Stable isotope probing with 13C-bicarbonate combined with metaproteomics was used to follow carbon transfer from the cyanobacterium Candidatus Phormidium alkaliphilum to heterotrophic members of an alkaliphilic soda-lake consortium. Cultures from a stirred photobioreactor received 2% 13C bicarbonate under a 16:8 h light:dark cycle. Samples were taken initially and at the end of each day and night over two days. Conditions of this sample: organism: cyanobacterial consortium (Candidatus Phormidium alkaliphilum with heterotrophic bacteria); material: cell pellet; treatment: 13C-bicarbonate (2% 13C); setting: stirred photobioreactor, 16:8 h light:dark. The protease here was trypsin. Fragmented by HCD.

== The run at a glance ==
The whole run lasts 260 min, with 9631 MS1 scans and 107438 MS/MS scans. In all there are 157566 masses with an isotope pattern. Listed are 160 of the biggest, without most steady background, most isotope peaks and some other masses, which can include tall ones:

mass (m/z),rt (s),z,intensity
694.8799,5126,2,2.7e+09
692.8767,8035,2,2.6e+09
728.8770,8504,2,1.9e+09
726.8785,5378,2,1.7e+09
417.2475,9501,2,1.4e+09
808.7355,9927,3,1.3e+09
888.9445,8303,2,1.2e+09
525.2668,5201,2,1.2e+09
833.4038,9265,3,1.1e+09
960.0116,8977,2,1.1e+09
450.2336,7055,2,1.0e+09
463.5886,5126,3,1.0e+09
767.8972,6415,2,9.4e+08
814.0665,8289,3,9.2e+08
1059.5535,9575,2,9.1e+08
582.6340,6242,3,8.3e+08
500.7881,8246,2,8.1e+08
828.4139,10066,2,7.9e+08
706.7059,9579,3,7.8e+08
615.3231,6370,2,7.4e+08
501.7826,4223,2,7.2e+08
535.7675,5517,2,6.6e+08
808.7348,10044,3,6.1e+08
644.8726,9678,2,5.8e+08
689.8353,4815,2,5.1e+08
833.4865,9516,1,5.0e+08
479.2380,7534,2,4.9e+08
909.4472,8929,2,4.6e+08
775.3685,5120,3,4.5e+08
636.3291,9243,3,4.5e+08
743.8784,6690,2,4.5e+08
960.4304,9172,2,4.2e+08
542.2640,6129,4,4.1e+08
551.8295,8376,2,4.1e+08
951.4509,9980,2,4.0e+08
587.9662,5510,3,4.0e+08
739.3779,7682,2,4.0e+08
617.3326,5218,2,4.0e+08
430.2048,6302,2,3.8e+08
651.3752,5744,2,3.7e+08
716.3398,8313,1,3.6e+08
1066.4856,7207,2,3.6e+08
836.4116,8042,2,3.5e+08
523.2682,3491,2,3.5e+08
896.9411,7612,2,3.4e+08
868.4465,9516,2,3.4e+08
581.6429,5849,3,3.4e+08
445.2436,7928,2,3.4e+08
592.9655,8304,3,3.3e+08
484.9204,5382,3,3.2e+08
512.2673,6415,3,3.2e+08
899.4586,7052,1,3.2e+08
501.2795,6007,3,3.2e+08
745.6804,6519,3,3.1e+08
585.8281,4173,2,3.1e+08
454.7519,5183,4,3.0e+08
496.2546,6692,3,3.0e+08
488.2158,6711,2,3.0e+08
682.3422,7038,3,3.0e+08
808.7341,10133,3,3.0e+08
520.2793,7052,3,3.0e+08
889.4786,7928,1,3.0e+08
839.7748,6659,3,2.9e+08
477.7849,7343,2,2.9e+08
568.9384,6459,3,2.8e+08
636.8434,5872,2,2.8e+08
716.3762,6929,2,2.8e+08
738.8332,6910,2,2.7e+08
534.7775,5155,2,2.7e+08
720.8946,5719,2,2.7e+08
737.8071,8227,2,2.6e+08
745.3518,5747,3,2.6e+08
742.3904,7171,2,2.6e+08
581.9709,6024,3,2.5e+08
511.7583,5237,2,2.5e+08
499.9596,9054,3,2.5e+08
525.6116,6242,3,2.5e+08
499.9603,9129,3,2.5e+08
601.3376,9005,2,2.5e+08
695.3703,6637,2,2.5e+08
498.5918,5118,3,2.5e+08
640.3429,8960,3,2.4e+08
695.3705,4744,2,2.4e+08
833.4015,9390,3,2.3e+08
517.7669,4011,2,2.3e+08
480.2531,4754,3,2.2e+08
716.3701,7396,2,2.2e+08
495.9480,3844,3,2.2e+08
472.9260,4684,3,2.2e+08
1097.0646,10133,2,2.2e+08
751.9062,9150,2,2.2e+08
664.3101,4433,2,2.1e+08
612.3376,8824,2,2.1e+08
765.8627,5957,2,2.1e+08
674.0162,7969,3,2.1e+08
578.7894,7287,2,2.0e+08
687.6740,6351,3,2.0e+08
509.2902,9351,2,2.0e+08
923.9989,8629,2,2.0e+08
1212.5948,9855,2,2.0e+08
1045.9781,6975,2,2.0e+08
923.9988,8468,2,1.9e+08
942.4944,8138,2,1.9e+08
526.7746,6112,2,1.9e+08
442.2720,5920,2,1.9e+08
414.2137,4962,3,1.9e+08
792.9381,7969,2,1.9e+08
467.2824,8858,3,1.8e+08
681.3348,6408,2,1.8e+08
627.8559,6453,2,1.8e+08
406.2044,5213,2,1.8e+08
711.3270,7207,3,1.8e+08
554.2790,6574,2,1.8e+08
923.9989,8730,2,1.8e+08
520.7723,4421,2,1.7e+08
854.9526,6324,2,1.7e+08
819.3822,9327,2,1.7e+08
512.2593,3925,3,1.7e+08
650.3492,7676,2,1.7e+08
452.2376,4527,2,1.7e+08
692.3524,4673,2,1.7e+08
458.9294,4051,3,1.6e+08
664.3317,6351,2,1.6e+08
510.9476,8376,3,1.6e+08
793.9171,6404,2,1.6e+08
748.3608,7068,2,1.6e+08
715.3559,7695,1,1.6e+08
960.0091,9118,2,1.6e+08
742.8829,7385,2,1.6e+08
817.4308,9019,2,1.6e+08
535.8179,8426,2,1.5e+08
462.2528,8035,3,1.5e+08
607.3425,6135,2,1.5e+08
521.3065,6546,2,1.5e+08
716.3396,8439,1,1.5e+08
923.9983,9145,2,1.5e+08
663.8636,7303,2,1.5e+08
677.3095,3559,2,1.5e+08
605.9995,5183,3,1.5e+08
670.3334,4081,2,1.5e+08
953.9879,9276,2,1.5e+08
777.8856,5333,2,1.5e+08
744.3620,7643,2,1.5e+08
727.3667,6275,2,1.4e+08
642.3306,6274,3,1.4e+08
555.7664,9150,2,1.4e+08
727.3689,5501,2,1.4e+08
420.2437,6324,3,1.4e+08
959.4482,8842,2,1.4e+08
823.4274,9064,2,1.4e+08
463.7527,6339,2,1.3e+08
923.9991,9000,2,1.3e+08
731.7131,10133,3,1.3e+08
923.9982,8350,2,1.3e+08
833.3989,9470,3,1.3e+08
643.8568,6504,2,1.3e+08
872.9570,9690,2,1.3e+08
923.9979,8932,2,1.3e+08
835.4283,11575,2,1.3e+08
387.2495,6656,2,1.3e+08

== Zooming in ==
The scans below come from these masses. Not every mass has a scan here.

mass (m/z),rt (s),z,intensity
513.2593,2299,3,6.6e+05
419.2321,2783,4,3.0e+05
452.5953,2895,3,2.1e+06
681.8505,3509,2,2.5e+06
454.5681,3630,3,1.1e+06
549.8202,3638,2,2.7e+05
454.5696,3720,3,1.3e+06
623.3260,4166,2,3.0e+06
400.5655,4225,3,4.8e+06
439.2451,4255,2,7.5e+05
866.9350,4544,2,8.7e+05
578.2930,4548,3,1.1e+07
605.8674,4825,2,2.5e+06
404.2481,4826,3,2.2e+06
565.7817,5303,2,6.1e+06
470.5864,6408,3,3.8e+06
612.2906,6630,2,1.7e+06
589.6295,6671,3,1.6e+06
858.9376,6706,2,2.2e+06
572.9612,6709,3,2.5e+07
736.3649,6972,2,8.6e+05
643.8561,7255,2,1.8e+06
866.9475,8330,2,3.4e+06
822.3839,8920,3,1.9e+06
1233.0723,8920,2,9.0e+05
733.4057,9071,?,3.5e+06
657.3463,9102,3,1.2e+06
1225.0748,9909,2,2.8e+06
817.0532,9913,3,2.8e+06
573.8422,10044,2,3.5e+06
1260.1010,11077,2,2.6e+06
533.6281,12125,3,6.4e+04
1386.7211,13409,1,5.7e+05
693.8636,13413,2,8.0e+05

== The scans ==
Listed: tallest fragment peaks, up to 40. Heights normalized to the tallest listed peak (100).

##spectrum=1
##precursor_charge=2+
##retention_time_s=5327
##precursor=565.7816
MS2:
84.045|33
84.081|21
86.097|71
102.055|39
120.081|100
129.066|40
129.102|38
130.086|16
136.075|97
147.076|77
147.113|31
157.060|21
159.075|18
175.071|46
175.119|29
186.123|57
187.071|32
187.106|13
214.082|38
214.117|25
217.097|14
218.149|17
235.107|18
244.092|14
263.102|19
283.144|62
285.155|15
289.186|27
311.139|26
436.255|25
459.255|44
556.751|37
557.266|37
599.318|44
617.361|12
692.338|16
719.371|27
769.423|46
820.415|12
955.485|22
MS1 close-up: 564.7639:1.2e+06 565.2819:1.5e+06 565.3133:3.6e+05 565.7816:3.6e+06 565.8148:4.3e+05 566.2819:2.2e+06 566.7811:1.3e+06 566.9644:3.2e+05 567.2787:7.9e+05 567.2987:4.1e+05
Suggested sequence: SSGEGIYFAAK as its M+1 isotope, 90% / FYTPYPNTK, 5%
Another sequence also explains some of the peaks.
Peaks accounted for, taking the likeliest candidate: F immonium 120.08, Y immonium 136.08, a2+ 147.08, L/I immonium 86.10, int. YF-CO 283.14, y7+ 769.42, b2+ 175.07, y5+ 599.32, E immonium 102.06, b3-H2O+ 214.08, y1-H2O+ 129.10, E-H2O immonium 84.05, int. GE 187.07, y1+ 147.11, y3+ 289.19, int. YF 311.14, y4+ 436.26, y9+ 955.49, b2-H2O+ 157.06, K-NH3 immonium 84.08, int. GE-CO 159.08, y2+ 218.15, y1-NH3+ 130.09, int. GEG 244.09

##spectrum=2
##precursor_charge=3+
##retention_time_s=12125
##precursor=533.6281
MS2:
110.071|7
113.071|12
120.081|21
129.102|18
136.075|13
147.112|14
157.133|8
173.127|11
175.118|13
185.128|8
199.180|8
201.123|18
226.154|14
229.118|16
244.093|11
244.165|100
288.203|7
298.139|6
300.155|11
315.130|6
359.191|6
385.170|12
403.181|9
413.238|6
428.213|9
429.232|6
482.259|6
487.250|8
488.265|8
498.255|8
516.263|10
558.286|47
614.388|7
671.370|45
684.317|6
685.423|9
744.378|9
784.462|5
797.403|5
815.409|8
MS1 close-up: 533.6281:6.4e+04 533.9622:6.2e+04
Suggested sequence: no reliable match

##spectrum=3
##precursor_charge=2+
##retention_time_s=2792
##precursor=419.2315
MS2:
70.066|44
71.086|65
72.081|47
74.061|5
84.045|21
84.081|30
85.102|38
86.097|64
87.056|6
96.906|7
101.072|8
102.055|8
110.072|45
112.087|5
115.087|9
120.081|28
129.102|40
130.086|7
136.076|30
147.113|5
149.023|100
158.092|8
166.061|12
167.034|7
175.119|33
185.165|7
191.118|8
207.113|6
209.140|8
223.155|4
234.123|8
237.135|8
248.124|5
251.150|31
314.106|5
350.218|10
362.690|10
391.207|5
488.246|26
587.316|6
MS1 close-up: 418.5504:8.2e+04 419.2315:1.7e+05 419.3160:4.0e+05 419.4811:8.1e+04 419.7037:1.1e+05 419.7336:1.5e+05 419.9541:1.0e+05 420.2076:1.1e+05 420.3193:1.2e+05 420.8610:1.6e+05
Suggested sequence: IHVPTDR, 65% / anything else, 35%
Peaks accounted for: L/I immonium 86.10, V immonium 72.08, H immonium 110.07, P immonium 70.07, y1+ 175.12, b2+ 251.15, y4+ 488.25, b3+ 350.22, y6++ 362.69, int. HV 237.14, y1-NH3+ 158.09, int. HV-CO 209.14, y5+ 587.32, T immonium 74.06, R-NH3 immonium 112.09, a2+ 223.16

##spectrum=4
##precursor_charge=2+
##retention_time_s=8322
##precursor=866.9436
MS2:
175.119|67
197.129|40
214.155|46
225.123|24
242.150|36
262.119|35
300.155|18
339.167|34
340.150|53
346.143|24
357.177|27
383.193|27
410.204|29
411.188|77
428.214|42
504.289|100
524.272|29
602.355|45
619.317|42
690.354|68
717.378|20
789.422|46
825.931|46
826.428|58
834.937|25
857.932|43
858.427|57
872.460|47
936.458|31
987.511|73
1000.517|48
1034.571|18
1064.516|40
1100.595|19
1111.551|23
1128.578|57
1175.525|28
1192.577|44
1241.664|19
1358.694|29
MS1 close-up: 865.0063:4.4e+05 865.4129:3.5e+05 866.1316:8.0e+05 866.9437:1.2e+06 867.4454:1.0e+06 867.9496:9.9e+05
Suggested sequence: QLDALQQM(ox)VADSNKR, 90%
Peaks accounted for: y4+ 504.29, b4-NH3+ 411.19, y6+ 690.35, y1+ 175.12, prec-NH3++ 858.43, y10-CH4SO+ 1128.58, b3-NH3+ 340.15, y9-CH4SO+ 1000.52, y8-CH4SO+ 872.46, y7+ 789.42, a2+ 214.16, y10+ 1192.58, prec-H2O++ 857.93, y5+ 619.32, b4+ 428.21, y9+ 1064.52, b2+ 242.15, b3-H2O+ 339.17, y8+ 936.46, y12-H2O+ 1358.69, b4-H2O+ 410.20, b5-NH3+ 524.27, b3+ 357.18, prec-CH4SO++ 834.94, b2-NH3+ 225.12, y11-CH4SO+ 1241.66, int. LDA 300.16

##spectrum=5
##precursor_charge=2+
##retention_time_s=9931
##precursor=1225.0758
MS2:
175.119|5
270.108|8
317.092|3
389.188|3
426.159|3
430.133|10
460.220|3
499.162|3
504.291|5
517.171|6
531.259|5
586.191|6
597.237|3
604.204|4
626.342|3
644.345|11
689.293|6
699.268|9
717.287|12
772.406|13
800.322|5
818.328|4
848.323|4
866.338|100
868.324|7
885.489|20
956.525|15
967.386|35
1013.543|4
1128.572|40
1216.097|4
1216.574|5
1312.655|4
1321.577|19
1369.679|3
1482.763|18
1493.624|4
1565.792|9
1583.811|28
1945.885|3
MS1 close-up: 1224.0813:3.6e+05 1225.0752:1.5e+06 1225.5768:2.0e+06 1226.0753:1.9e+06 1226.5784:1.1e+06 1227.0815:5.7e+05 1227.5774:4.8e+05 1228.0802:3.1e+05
Suggested sequence: MKEAALQIAGDPSGITPGDC(cam)SSLM, 99%
Peaks accounted for: y8+ 866.34, b11+ 1128.57, y9+ 967.39, b16+ 1583.81, b8+ 885.49, y13+ 1321.58, b15+ 1482.76, b9+ 956.53, b7+ 772.41, b6+ 644.35, b16-H2O+ 1565.79, int. GDP 270.11, int. PGDC(cam)S 517.17, b5+ 531.26, int. PGDC(cam)SS 604.20, y8-H2O+ 848.32, b10+ 1013.54, b13+ 1312.66, y15+ 1493.62, b14+ 1369.68, y5+ 597.24, b4+ 460.22, b3+ 389.19

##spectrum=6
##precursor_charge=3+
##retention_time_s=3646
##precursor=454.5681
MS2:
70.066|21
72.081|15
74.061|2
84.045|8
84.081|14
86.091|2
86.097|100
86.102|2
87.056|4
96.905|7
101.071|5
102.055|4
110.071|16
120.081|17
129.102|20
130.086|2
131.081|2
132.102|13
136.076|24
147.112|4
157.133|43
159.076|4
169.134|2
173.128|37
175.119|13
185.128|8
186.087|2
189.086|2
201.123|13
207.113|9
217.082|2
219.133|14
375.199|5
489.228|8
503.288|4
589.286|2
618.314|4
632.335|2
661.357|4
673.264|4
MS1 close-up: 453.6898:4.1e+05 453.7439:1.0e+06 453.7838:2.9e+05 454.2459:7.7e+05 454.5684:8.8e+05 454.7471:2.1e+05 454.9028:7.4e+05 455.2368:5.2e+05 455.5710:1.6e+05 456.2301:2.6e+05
Suggested sequence: ALSLSEEEKAER, 99%
Peaks accounted for: L/I immonium 86.10, a2+ 157.13, int. LS-CO 173.13, K-NH3 immonium 84.08, int. LS 201.12, y1+ 175.12, b2+ 185.13, y8++ 489.23, E-H2O immonium 84.05, y3+ 375.20, y4+ 503.29, E immonium 102.06, int. SE-CO 189.09, int. SE 217.08, y5+ 632.34, y10++ 589.29

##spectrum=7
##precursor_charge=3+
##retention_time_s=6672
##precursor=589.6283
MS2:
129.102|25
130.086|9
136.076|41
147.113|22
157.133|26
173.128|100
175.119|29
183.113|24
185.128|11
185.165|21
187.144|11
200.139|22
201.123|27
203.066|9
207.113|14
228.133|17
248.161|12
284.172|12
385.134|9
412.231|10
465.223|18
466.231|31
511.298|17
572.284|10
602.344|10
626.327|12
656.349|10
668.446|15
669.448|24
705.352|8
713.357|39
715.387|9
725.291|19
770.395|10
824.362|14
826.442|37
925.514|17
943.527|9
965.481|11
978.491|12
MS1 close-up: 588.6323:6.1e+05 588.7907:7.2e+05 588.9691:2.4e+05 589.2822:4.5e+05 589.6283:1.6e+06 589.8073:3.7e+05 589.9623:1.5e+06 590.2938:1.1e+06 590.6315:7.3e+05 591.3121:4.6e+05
Suggested sequence: QVMGPDDVVISDVGAHK, 99%
Peaks accounted for: y7+ 713.36, y8+ 826.44, y1-H2O+ 129.10, y1+ 147.11, a2+ 200.14, b7-H2O+ 725.29, y9+ 925.51, y5+ 511.30, b2+ 228.13, b8-H2O+ 824.36, y6+ 626.33, y2+ 284.17, y4+ 412.23, int. GPDD 385.13, y1-NH3+ 130.09

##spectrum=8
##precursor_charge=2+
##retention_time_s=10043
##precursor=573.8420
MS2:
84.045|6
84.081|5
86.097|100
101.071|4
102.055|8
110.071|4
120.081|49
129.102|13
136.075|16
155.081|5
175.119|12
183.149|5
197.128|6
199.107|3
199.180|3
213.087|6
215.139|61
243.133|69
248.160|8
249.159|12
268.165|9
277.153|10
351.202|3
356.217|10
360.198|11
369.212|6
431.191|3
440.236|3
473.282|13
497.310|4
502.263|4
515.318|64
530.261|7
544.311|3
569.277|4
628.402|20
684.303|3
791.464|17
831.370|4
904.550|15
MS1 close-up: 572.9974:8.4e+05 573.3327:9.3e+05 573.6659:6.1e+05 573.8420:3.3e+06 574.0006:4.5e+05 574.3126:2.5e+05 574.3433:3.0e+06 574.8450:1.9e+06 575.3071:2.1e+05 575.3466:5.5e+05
Suggested sequence: LELYLPGITK, 99%
Peaks accounted for: L/I immonium 86.10, b2+ 243.13, y5+ 515.32, a2+ 215.14, y6+ 628.40, y7+ 791.46, Y immonium 136.08, y8+ 904.55, y1-H2O+ 129.10, y5-H2O++ 249.16, int. LY 277.15, b3+ 356.22, int. LPG 268.17, E immonium 102.06, y2+ 248.16, E-H2O immonium 84.05, int. PGIT 369.21, K-NH3 immonium 84.08, int. PG 155.08, y5-H2O+ 497.31

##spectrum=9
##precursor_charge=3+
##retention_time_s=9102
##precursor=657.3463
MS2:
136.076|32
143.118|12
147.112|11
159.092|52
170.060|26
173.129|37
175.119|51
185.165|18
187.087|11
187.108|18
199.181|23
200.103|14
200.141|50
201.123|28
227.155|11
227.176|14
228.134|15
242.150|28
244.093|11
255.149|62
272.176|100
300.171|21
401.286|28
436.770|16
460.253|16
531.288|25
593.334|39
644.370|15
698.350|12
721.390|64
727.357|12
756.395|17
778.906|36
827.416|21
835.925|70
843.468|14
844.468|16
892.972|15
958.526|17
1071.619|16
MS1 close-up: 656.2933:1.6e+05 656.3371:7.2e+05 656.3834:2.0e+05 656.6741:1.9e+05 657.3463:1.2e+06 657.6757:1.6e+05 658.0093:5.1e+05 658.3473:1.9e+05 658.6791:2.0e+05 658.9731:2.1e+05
Suggested sequence: WLNN(deam)GAQPTDTVRDILR, 90%
Peaks accounted for: a2+ 272.18, y15++ 835.93, y13++ 721.39, W immonium 159.09, y1+ 175.12, int. LN-CO 200.14, y10++ 593.33, int. TV-CO 173.13, y14++ 778.91, y3+ 401.29, int. TV 201.12, int. IL-CO 199.18, b2+ 300.17, y15-NH3++ 827.42, y7++ 436.77, int. LN 228.13, int. AQ 200.10, int. IL 227.18, int. N(deam)GA 244.09

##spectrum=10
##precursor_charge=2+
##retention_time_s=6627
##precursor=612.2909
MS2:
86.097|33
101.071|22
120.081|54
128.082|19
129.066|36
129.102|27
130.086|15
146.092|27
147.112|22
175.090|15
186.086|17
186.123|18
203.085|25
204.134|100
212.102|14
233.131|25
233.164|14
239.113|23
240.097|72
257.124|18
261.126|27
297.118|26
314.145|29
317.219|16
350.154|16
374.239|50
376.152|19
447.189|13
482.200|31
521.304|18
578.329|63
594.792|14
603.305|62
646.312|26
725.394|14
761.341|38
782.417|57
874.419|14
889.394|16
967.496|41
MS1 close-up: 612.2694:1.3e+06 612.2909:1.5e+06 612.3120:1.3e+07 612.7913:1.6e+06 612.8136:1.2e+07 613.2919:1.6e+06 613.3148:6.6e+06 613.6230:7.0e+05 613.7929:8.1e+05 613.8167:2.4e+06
Suggested sequence: MAFLDGSPTER, 90%
Peaks accounted for: F immonium 120.08, y7+ 761.34, L/I immonium 86.10, y6+ 646.31, b2+ 203.09, b3+ 350.15, a2+ 175.09, y8+ 874.42
Another precursor seems to contribute: QQGQGFGFGLGK/2 at m/z 612.31, with y1+ 147.11, y2+ 204.13, b2+ 257.12, b3+ 314.15, y3+ 317.22, y4+ 374.24, y5+ 521.30, y6+ 578.33, y7+ 725.39, y8+ 782.42, y10+ 967.50

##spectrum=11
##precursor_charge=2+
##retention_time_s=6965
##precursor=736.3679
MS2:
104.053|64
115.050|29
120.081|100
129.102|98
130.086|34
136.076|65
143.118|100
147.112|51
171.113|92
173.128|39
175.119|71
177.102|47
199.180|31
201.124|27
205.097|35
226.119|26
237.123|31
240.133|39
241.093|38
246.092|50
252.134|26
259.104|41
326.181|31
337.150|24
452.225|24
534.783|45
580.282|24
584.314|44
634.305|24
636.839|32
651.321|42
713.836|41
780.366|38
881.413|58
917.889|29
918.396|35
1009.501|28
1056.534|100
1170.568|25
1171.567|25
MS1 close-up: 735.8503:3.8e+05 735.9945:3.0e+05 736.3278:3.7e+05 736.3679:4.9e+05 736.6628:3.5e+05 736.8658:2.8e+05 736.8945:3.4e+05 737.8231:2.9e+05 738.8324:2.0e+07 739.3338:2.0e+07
Suggested sequence: AVMNPTNTFYSVK, 85% / anything else, 15%
Peaks accounted for: y9+ 1056.53, F immonium 120.08, a2+ 143.12, y1-H2O+ 129.10, b2+ 171.11, Y immonium 136.08, M immonium 104.05, y1+ 147.11, y1-NH3+ 130.09, y10+ isotope 1171.57, y10+ 1170.57

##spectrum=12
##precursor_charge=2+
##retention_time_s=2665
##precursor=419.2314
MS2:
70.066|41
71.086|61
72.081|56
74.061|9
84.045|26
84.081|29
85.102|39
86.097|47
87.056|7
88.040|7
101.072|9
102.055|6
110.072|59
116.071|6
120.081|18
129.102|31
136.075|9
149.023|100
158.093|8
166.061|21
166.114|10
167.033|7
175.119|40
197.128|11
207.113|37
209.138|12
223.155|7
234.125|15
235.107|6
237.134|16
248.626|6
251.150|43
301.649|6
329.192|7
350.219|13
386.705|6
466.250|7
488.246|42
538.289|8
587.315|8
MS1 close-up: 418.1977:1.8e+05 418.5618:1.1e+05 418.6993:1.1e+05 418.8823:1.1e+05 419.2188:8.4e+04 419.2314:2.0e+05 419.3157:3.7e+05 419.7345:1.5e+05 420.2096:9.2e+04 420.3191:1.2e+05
Suggested sequence: IHVPTDR, 40% / anything else, 60%
Peaks accounted for: H immonium 110.07, V immonium 72.08, L/I immonium 86.10, b2+ 251.15, y4+ 488.25, P immonium 70.07, y1+ 175.12, int. HV 237.13, b3+ 350.22, int. HV-CO 209.14, int. VP 197.13, T immonium 74.06, y5+ 587.32, y1-NH3+ 158.09, D immonium 88.04, a2+ 223.16

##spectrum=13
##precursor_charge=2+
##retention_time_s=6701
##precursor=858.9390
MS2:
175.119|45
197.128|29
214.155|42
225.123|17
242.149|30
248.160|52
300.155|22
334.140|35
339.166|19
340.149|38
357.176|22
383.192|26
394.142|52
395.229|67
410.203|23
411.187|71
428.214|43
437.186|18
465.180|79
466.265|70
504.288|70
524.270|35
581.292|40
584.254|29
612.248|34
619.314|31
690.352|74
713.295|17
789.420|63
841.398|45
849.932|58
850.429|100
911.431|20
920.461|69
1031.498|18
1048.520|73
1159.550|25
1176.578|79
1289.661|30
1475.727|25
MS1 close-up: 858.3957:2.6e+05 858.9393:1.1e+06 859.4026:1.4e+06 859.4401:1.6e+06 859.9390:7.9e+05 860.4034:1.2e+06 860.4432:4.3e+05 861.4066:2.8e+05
Against scan 4, this peptide measures about 16.01 Da lighter. Recurring here: that scan's b2+, b3+, b4+, y1+, y4+, y5+, y6+ and y7+. Moved by the same mass: scan 4's y8+ to 920.46, y9+ to 1048.52, y10+ to 1176.58.
Suggested sequence: QLDALQQMVADSNKR, 99%
Peaks accounted for: prec-NH3++ 850.43, y10+ 1176.58, y6+ 690.35, y9+ 1048.52, b4-NH3+ 411.19, y4+ 504.29, y8+ 920.46, y7+ 789.42, prec-H2O++ 849.93, y1+ 175.12, b4+ 428.21, a2+ 214.16, b3-NH3+ 340.15, b5-NH3+ 524.27, y5+ 619.31, y11+ 1289.66, b2+ 242.15, y10-NH3+ 1159.55, y13+ 1475.73, b4-H2O+ 410.20, b3+ 357.18, int. LDA 300.16, b8-NH3+ 911.43, b3-H2O+ 339.17, y9-NH3+ 1031.50, b2-NH3+ 225.12

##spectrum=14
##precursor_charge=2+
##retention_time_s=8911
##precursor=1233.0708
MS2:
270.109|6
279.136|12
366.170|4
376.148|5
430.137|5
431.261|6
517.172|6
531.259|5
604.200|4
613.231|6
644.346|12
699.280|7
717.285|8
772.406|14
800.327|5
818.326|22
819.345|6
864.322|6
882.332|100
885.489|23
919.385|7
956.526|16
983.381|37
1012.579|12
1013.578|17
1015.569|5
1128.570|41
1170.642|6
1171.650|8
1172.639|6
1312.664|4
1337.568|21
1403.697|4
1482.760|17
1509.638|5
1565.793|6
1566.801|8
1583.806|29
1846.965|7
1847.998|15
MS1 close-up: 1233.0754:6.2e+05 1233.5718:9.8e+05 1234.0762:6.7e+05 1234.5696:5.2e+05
Relative to scan 5, this peptide measures about 15.99 Da heavier. Recurring here: that scan's b6+, b7+, b8+, b9+, b11+, b13+, b15+ and b16+. Moved by the same mass: that scan's y5+ to 613.23, y8+ to 882.33, y9+ to 983.38, y13+ to 1337.57, y15+ to 1509.64.
Suggested sequence: MKEAALQIAGDPSGITPGDC(cam)SSLM(ox), 99%
Peaks accounted for: y8+ 882.33, b11+ 1128.57, y9+ 983.38, b16+ 1583.81, b8+ 885.49, y13+ 1337.57, b15+ 1482.76, b9+ 956.53, b7+ 772.41, y2+ 279.14, b6+ 644.35, b16-NH3+ 1566.80, y9-CH4SO+ 919.39, y5+ 613.23, int. GDP 270.11, b16-H2O+ 1565.79, int. PGDC(cam)S 517.17, y8-H2O+ 864.32, int. PGDC(cam) 430.14, b5+ 531.26, y15+ 1509.64, int. PGDC(cam)SS 604.20, b13+ 1312.66, y3+ 366.17

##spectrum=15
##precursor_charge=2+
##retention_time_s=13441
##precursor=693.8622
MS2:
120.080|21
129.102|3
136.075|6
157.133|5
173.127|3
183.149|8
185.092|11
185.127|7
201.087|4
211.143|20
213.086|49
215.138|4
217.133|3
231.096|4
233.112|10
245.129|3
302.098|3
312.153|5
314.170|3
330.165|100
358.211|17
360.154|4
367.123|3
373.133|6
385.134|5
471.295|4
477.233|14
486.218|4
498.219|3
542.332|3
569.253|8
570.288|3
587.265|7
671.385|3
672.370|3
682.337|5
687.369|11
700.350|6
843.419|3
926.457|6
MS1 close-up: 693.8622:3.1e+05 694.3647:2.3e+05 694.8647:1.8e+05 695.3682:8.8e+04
Suggested sequence: LAEGDTIPLFPDV, 99%
Peaks accounted for: y3+ 330.17, int. PD 213.09, F immonium 120.08, int. IP 211.14, int. PLF 358.21, y4+ 477.23, y6+ 687.37, int. PD-CO 185.09, y2+ 233.11, b6-H2O+ 569.25, int. IP-CO 183.15, b2+ 185.13, b6+ 587.27, int. AEGD 373.13, b7+ 700.35, a2+ 157.13, b7-H2O+ 682.34, y3-H2O+ 312.15, int. IPLF 471.30, b5+ 486.22, int. TI 215.14, int. AE 201.09, int. FPD 360.15, int. PLFPD 570.29, b3+ 314.17, int. FP 245.13, int. EGD 302.10, int. FP-CO 217.13

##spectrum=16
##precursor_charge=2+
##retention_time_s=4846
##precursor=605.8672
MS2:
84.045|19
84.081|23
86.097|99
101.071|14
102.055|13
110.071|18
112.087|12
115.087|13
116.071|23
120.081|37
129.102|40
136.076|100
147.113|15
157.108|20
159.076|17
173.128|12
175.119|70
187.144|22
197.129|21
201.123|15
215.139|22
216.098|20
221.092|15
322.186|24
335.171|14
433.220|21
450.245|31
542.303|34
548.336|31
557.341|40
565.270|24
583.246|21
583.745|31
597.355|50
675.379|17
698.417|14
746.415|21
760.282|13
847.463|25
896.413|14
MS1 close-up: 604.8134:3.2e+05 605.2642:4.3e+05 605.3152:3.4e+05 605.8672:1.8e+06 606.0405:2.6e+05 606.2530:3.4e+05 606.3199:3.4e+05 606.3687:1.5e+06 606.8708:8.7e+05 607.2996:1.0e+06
Suggested sequence: RVLETVIQRP, 60% / anything else, 40%
Peaks accounted for: L/I immonium 86.10, prec-NH3++ 597.36, b9++ 548.34, y1+ 116.07, E-H2O immonium 84.05, b6+ 698.42, Q immonium 101.07, E immonium 102.06, R-NH3 immonium 112.09

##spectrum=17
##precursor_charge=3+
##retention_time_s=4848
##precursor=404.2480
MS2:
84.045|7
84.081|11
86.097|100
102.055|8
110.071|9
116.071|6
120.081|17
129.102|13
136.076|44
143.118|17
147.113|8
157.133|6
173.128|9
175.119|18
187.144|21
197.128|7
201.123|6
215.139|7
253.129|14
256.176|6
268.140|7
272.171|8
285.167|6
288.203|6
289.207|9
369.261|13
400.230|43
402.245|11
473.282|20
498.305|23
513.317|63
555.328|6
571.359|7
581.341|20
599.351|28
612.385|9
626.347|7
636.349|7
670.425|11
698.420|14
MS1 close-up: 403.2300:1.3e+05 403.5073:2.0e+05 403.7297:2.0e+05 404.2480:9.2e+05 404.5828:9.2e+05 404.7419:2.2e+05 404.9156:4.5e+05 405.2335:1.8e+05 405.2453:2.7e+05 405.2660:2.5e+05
Suggested sequence: RVLETVIQRP, 99%
Peaks accounted for: L/I immonium 86.10, y4+ 513.32, y3+ 400.23, b5+ 599.35, b4+ 498.31, b5-H2O+ 581.34, b2-NH3++ 120.08, b6+ 698.42, b3+ 369.26, a6+ 670.43, int. TV-CO 173.13, y5+ 612.39, y2+ 272.17, E immonium 102.06, a5+ 571.36, E-H2O immonium 84.05, int. QR 285.17, b2+ 256.18, y1+ 116.07, int. TV 201.12

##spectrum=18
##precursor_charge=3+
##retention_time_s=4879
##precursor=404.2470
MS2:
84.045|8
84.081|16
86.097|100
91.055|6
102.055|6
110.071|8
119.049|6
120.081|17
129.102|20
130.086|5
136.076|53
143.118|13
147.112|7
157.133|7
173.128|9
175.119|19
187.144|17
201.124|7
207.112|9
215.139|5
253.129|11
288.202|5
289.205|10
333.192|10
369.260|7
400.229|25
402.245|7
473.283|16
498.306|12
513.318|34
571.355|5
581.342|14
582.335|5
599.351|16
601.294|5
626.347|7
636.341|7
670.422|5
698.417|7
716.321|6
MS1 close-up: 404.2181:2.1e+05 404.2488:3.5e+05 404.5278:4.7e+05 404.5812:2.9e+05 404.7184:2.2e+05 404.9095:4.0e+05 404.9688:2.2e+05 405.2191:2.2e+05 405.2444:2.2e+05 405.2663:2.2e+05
Same precursor as scan 17. Shared peaks include scan 17's b3+, b4+, b5+, b6+, y3+ and y4+.
Suggested sequence: RVLETVIQRP, 99%
Peaks accounted for: L/I immonium 86.10, y4+ 513.32, y3+ 400.23, b2-NH3++ 120.08, b5+ 599.35, b5-H2O+ 581.34, b4+ 498.31, int. TV-CO 173.13, E-H2O immonium 84.05, int. TV 201.12, b3+ 369.26, b6+ 698.42, E immonium 102.06, a6+ 670.42, a5+ 571.36

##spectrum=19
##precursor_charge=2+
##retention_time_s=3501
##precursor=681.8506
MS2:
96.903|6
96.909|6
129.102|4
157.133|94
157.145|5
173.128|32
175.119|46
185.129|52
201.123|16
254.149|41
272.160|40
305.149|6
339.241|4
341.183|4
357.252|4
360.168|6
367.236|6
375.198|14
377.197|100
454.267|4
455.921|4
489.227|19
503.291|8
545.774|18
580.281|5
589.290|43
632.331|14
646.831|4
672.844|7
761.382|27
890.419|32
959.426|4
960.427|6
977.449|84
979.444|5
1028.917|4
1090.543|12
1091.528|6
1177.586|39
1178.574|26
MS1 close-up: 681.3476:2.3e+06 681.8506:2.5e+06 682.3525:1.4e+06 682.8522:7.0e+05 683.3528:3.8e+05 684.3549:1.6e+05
Suggested sequence: ALSLSEEEKAER as its M+1 isotope, 99%
Peaks accounted for: a2+ 157.13, y8+ 977.45, b2+ 185.13, y1+ 175.12, y10++ 589.29, b3-H2O+ 254.15, b3+ 272.16, y10+ 1177.59, y7+ 890.42, int. LS-CO 173.13, y6+ 761.38, y8++ 489.23, y9++ 545.77, int. LS 201.12, y5+ 632.33, y3+ 375.20, y9+ 1090.54, y4+ 503.29, prec-NH3++ 672.84, b4-H2O+ 367.24, y8-NH3+ 960.43, y10-H2O++ 580.28, b5-H2O+ 454.27, y8-H2O+ 959.43

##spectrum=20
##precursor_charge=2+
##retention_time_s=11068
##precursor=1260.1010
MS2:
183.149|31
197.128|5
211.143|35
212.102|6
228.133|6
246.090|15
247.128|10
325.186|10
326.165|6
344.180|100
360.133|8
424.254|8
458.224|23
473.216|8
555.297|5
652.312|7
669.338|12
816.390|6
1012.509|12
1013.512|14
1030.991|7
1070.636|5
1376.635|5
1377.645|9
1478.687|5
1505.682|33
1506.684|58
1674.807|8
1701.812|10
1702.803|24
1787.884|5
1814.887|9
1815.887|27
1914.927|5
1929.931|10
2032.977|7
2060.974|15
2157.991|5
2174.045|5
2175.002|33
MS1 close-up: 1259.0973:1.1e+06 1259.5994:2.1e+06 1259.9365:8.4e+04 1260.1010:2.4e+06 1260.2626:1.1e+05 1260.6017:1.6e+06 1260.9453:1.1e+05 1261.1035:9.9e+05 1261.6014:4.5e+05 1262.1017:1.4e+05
Suggested sequence: AAAGGFESGLNRETEP(ox)VLNMNPLD as its M+1 isotope, 85% / anything else, 15%
Peaks accounted for: y3+ 344.18, int. PL 211.14, b21+ 2175.00, int. PL-CO 183.15, b18+ 1815.89, b17+ 1702.80, y4+ 458.22, b20+ 2060.97, int. NM 246.09, y2+ 247.13, b19+ 1929.93, int. NPL 325.19, a17+ 1674.81, int. LNMN 473.22, int. NMN 360.13, b20++ 1030.99, a20+ 2032.98, y7+ 816.39, int. NP 212.10, int. LN 228.13, a18+ 1787.88, y17+ 1914.93, b21-NH3+ 2157.99

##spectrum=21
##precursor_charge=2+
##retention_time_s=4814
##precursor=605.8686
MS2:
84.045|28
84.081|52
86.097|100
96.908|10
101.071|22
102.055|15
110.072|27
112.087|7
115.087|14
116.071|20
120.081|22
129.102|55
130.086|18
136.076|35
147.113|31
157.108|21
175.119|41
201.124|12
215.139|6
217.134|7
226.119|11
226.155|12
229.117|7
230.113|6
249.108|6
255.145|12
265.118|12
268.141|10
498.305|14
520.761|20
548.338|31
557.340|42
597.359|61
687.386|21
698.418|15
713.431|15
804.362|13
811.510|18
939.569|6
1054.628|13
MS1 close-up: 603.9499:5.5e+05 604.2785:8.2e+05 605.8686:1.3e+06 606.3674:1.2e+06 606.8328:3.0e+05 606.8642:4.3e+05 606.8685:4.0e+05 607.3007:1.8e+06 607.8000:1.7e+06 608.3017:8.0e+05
The same neutral mass as scan 17, at another charge. The peaks in common include scan 17's b4+, b6+ and y1+.
Suggested sequence: RVLETVIQRP, 99%
Peaks accounted for: L/I immonium 86.10, prec-NH3++ 597.36, b9++ 548.34, E-H2O immonium 84.05, Q immonium 101.07, y1+ 116.07, b7+ 811.51, E immonium 102.06, b6+ 698.42, y6+ 713.43, b4+ 498.31, y9+ 1054.63, y2-NH3+ 255.15, R-NH3 immonium 112.09, b8+ 939.57

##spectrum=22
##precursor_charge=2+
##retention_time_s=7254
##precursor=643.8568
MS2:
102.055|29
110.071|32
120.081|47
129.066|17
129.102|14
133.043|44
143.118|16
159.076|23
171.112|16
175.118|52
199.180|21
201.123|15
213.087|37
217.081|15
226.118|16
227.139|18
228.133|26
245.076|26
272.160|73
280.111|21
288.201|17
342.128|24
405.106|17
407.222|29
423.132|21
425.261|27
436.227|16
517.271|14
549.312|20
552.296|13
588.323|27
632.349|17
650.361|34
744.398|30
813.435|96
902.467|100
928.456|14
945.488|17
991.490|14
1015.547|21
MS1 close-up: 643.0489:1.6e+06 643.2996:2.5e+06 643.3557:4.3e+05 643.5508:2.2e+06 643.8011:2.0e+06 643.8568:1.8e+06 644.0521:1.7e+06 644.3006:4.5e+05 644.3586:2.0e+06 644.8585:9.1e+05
Suggested sequence: SALISAVQAAAER, 99%
Peaks accounted for: y9+ 902.47, b3+ 272.16, y1+ 175.12, y7+ 744.40, E immonium 102.06, b2+ 159.08, y10+ 1015.55, y5+ 517.27

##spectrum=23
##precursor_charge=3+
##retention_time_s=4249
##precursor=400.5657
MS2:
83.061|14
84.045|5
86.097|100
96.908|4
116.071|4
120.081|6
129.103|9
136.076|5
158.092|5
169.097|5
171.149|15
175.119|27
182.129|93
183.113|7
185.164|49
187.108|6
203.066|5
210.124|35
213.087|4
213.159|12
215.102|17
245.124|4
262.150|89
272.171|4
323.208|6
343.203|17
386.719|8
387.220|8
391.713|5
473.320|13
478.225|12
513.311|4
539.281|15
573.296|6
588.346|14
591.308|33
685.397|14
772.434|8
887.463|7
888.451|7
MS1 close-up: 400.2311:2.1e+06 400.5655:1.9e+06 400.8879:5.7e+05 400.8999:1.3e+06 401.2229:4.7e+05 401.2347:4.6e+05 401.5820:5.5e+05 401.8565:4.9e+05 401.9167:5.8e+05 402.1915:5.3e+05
Suggested sequence: IVVDTPDGVKR as its M+1 isotope, 65% / anything else, 35%
Peaks accounted for: L/I immonium 86.10, a2+ 185.16, y1+ 175.12, b2+ 213.16, y7++ isotope 387.22, y7+ 772.43, y7++ 386.72, y8+ 887.46, y1-NH3+ 158.09

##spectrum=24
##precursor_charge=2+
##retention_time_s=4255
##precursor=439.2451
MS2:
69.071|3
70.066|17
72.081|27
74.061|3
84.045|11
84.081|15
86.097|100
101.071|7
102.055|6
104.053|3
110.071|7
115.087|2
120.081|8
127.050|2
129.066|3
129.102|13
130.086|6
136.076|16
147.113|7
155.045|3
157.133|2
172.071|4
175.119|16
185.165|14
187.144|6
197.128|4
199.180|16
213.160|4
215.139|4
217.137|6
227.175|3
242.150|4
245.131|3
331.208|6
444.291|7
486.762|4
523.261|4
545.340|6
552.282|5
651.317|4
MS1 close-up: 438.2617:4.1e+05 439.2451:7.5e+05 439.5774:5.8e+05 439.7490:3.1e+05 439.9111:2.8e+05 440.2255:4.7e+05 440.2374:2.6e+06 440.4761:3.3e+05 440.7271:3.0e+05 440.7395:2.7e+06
Suggested sequence: no confident match

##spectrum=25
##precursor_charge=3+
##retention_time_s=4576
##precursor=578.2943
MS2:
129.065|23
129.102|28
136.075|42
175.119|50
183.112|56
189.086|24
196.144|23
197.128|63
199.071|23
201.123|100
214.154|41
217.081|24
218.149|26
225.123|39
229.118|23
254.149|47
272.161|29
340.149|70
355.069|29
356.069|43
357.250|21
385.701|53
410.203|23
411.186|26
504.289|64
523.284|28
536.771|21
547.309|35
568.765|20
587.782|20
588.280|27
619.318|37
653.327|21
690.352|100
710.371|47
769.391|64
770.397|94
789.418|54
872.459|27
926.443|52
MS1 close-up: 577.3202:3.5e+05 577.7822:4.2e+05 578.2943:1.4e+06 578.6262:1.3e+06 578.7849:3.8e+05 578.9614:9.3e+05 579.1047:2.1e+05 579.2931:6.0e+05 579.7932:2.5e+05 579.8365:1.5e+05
Same neutral mass as scan 4, in a different charge state, but 62 min earlier. Recurring here: that scan's y1+, y4+, y5+, y6+ and y7+.
Suggested sequence: QLDALQQM(ox)VADSNKR, 90%
Peaks accounted for: y6+ 690.35, b3-NH3+ 340.15, y4+ 504.29, y7+ 789.42, b8-H2O+ 926.44, y1+ 175.12, a2+ 214.15, b2-NH3+ 225.12, y5+ 619.32, b5-H2O+ 523.28, y10-NH3++ 588.28, y8-CH4SO+ 872.46, b4-NH3+ 411.19, b4-H2O+ 410.20, y11++ 653.33, y10-H2O++ 587.78

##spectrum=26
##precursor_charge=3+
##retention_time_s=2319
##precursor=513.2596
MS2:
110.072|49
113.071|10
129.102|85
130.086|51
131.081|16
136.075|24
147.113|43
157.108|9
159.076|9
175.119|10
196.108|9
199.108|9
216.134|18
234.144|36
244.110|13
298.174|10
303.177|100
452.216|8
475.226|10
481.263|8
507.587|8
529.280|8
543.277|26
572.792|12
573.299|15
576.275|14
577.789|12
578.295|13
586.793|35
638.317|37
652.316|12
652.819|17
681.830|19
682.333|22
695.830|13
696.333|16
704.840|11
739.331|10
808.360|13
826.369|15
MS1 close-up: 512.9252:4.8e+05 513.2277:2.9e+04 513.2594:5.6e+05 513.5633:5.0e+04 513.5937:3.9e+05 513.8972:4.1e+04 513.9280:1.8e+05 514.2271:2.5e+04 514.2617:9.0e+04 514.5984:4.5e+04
Suggested sequence: RAPNRPTYESM(ox)AK as its M+1 isotope, 80% / anything else, 20%
Peaks accounted for: y1-H2O+ 129.10, y1-NH3+ 130.09, y1+ 147.11, b10++ 586.79, b9++ 543.28, Y immonium 136.08, y12-H2O++ isotope 682.33, y12-H2O++ 681.83, b12++ isotope 696.33, b10-H2O++ isotope 578.30, b12++ 695.83, b10-H2O++ 577.79, b5++ 298.17, y4+ 452.22

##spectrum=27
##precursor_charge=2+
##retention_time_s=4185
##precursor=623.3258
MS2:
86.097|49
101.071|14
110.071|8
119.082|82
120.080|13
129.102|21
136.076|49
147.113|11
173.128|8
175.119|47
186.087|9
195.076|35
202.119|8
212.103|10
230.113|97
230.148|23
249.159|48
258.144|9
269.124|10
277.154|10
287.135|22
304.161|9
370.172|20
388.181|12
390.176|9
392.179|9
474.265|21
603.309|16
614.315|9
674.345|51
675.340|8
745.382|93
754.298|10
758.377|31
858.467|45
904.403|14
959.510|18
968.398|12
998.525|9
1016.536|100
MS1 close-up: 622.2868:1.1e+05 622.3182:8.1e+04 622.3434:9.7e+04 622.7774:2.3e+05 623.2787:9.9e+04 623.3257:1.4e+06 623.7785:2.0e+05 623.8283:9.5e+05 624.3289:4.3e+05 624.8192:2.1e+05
Suggested sequence: TQGTIAAEAVER, 99%
Peaks accounted for: y10+ 1016.54, b2+ 230.11, y7+ 745.38, y6+ 674.35, L/I immonium 86.10, y1+ 175.12, y8+ 858.47, b3+ 287.14, y4+ 474.27, b4-H2O+ 370.17, y9+ 959.51, y5+ 603.31, Q immonium 101.07, b4+ 388.18, b3-H2O+ 269.12, b2-H2O+ 212.10, y10-H2O+ 998.53, y2+ 304.16, prec-H2O++ 614.32, int. QG 186.09, a2+ 202.12

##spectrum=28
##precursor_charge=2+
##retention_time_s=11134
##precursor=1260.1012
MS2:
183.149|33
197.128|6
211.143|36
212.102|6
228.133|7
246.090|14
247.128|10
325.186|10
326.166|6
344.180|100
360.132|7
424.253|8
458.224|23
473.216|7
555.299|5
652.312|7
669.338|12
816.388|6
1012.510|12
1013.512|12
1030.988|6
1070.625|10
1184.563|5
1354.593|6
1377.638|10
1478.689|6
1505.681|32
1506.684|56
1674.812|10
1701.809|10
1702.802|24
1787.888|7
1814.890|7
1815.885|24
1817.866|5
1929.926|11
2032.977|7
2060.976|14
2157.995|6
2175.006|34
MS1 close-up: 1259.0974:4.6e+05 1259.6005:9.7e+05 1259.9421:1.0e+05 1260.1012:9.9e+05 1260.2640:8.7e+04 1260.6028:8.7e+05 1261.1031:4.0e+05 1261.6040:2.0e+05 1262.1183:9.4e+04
Suggested sequence: AAAGGFESGLNRETEP(ox)VLNMNPLD as its M+1 isotope, 70% / anything else, 30%
Peaks accounted for: y3+ 344.18, int. PL 211.14, b21+ 2175.01, int. PL-CO 183.15, b17+ 1702.80, b18+ 1815.89, y4+ 458.22, int. NM 246.09, b20+ 2060.98, b19+ 1929.93, y2+ 247.13, a17+ 1674.81, int. NPL 325.19, int. LNMN 473.22, a20+ 2032.98, int. NMN 360.13, a18+ 1787.89, int. LN 228.13, y7+ 816.39, int. NP 212.10, b20++ 1030.99, b21-NH3+ 2158.00, b23-NH3++ 1184.56

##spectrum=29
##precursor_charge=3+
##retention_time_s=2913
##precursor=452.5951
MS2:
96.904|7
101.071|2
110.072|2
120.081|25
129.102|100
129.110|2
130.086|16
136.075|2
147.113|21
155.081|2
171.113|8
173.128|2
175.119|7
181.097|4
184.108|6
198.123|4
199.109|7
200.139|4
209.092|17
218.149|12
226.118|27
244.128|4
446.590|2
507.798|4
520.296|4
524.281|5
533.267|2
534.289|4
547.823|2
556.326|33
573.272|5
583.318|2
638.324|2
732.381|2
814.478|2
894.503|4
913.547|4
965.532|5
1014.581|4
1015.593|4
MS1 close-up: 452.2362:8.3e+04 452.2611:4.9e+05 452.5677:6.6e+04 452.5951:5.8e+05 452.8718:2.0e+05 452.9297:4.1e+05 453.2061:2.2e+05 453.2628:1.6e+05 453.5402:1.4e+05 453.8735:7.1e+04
Suggested sequence: DKPTVERPTIAK as its M+1 isotope, 99%
Peaks accounted for: y1-H2O+ 129.10, y10++ 556.33, b2-H2O+ 226.12, y1+ 147.11, y1-NH3+ 130.09, y2+ 218.15, y2-H2O+ 200.14, y9+ isotope 1015.59, y9++ 507.80, y8+ 913.55, y9+ 1014.58, b2+ 244.13, y7+ 814.48, int. PTVER 583.32, prec-NH3+++ 446.59

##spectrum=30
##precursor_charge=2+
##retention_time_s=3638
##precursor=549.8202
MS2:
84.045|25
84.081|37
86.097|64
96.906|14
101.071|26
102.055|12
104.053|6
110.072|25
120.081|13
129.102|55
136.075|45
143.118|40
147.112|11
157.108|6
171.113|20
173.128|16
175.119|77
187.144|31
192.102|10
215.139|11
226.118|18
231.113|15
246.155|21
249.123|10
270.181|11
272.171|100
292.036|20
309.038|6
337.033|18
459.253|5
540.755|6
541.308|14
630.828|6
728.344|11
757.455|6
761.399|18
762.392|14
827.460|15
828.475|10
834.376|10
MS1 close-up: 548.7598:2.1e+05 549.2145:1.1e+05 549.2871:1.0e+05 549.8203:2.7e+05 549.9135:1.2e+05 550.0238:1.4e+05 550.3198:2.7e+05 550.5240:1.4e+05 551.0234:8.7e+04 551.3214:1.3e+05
Suggested sequence: unknown

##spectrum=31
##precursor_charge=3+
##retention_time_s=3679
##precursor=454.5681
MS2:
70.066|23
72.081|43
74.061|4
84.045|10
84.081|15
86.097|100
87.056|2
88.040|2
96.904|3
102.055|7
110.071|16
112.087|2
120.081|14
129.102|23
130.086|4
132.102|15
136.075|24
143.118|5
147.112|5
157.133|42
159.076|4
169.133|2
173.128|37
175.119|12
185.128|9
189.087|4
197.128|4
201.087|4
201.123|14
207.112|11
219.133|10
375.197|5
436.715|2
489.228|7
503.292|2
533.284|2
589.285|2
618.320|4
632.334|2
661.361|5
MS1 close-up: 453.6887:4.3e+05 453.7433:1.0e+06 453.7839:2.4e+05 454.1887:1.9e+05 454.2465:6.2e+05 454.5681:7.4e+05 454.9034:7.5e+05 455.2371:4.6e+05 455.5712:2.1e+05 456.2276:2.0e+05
Same precursor as scan 6. Shared peaks include scan 6's b2+, y1+, y3+, y4+, y5+, y8++ and y10++.
Suggested sequence: ALSLSEEEKAER, 99%
Peaks accounted for: L/I immonium 86.10, a2+ 157.13, K-NH3 immonium 84.08, y1+ 175.12, E-H2O immonium 84.05, b2+ 185.13, y8++ 489.23, E immonium 102.06, y3+ 375.20, y10++ 589.29, y4+ 503.29, R-NH3 immonium 112.09, y5+ 632.33

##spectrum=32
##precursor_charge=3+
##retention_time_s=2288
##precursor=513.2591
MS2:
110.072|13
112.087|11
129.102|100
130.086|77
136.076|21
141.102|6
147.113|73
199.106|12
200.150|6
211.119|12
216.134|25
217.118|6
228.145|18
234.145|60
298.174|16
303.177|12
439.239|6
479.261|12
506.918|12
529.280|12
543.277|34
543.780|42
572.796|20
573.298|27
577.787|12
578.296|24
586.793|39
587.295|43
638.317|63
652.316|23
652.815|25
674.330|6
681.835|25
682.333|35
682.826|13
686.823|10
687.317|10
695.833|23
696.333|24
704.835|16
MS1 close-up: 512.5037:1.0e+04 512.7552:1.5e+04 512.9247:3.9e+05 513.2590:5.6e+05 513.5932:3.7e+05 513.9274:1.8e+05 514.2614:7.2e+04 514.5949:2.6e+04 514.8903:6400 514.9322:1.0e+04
Suggested sequence: RAPNRPTYESM(ox)AK as its M+1 isotope, 99%
Peaks accounted for: y1-H2O+ 129.10, y1-NH3+ 130.09, y1+ 147.11, b10++ isotope 587.30, b9++ isotope 543.78, b10++ 586.79, b9++ 543.28, b12++ isotope 696.33, b12++ 695.83, Y immonium 136.08, b2+ 228.15, b5++ 298.17, b10-H2O++ 577.79, b2-NH3+ 211.12, prec-H2O+++ 506.92, R-NH3 immonium 112.09, b12-NH3++ 687.32, b12-H2O++ 686.82, b4+ 439.24, a2+ 200.15

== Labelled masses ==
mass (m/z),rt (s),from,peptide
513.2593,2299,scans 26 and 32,RAPNRPTYESM(ox)AK as its M+1 isotope
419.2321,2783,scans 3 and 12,IHVPTDR (uncertain)
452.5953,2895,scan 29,DKPTVERPTIAK as its M+1 isotope
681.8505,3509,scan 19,ALSLSEEEKAER as its M+1 isotope
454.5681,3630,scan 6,ALSLSEEEKAER
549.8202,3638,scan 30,no label
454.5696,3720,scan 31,ALSLSEEEKAER
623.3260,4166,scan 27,TQGTIAAEAVER
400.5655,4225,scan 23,IVVDTPDGVKR as its M+1 isotope (uncertain)
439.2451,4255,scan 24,no label
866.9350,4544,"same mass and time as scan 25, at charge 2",QLDALQQM(ox)VADSNKR
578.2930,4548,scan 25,QLDALQQM(ox)VADSNKR
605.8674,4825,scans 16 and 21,RVLETVIQRP
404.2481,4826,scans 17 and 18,RVLETVIQRP
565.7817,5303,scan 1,SSGEGIYFAAK as its M+1 isotope
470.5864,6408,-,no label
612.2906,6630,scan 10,MAFLDGSPTER
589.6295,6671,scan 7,QVMGPDDVVISDVGAHK
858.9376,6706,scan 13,QLDALQQMVADSNKR
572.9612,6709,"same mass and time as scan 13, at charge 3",QLDALQQMVADSNKR
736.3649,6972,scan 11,AVMNPTNTFYSVK
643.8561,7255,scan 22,SALISAVQAAAER
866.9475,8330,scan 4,QLDALQQM(ox)VADSNKR
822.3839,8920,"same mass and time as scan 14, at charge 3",MKEAALQIAGDPSGITPGDC(cam)SSLM(ox)
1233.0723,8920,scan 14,MKEAALQIAGDPSGITPGDC(cam)SSLM(ox)
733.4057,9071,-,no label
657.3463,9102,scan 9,WLNN(deam)GAQPTDTVRDILR
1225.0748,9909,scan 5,MKEAALQIAGDPSGITPGDC(cam)SSLM
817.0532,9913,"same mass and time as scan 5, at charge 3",MKEAALQIAGDPSGITPGDC(cam)SSLM
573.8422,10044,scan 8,LELYLPGITK
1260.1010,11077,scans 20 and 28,AAAGGFESGLNRETEP(ox)VLNMNPLD as its M+1 isotope
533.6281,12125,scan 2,no label
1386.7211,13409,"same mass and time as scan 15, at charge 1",LAEGDTIPLFPDV
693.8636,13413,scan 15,LAEGDTIPLFPDV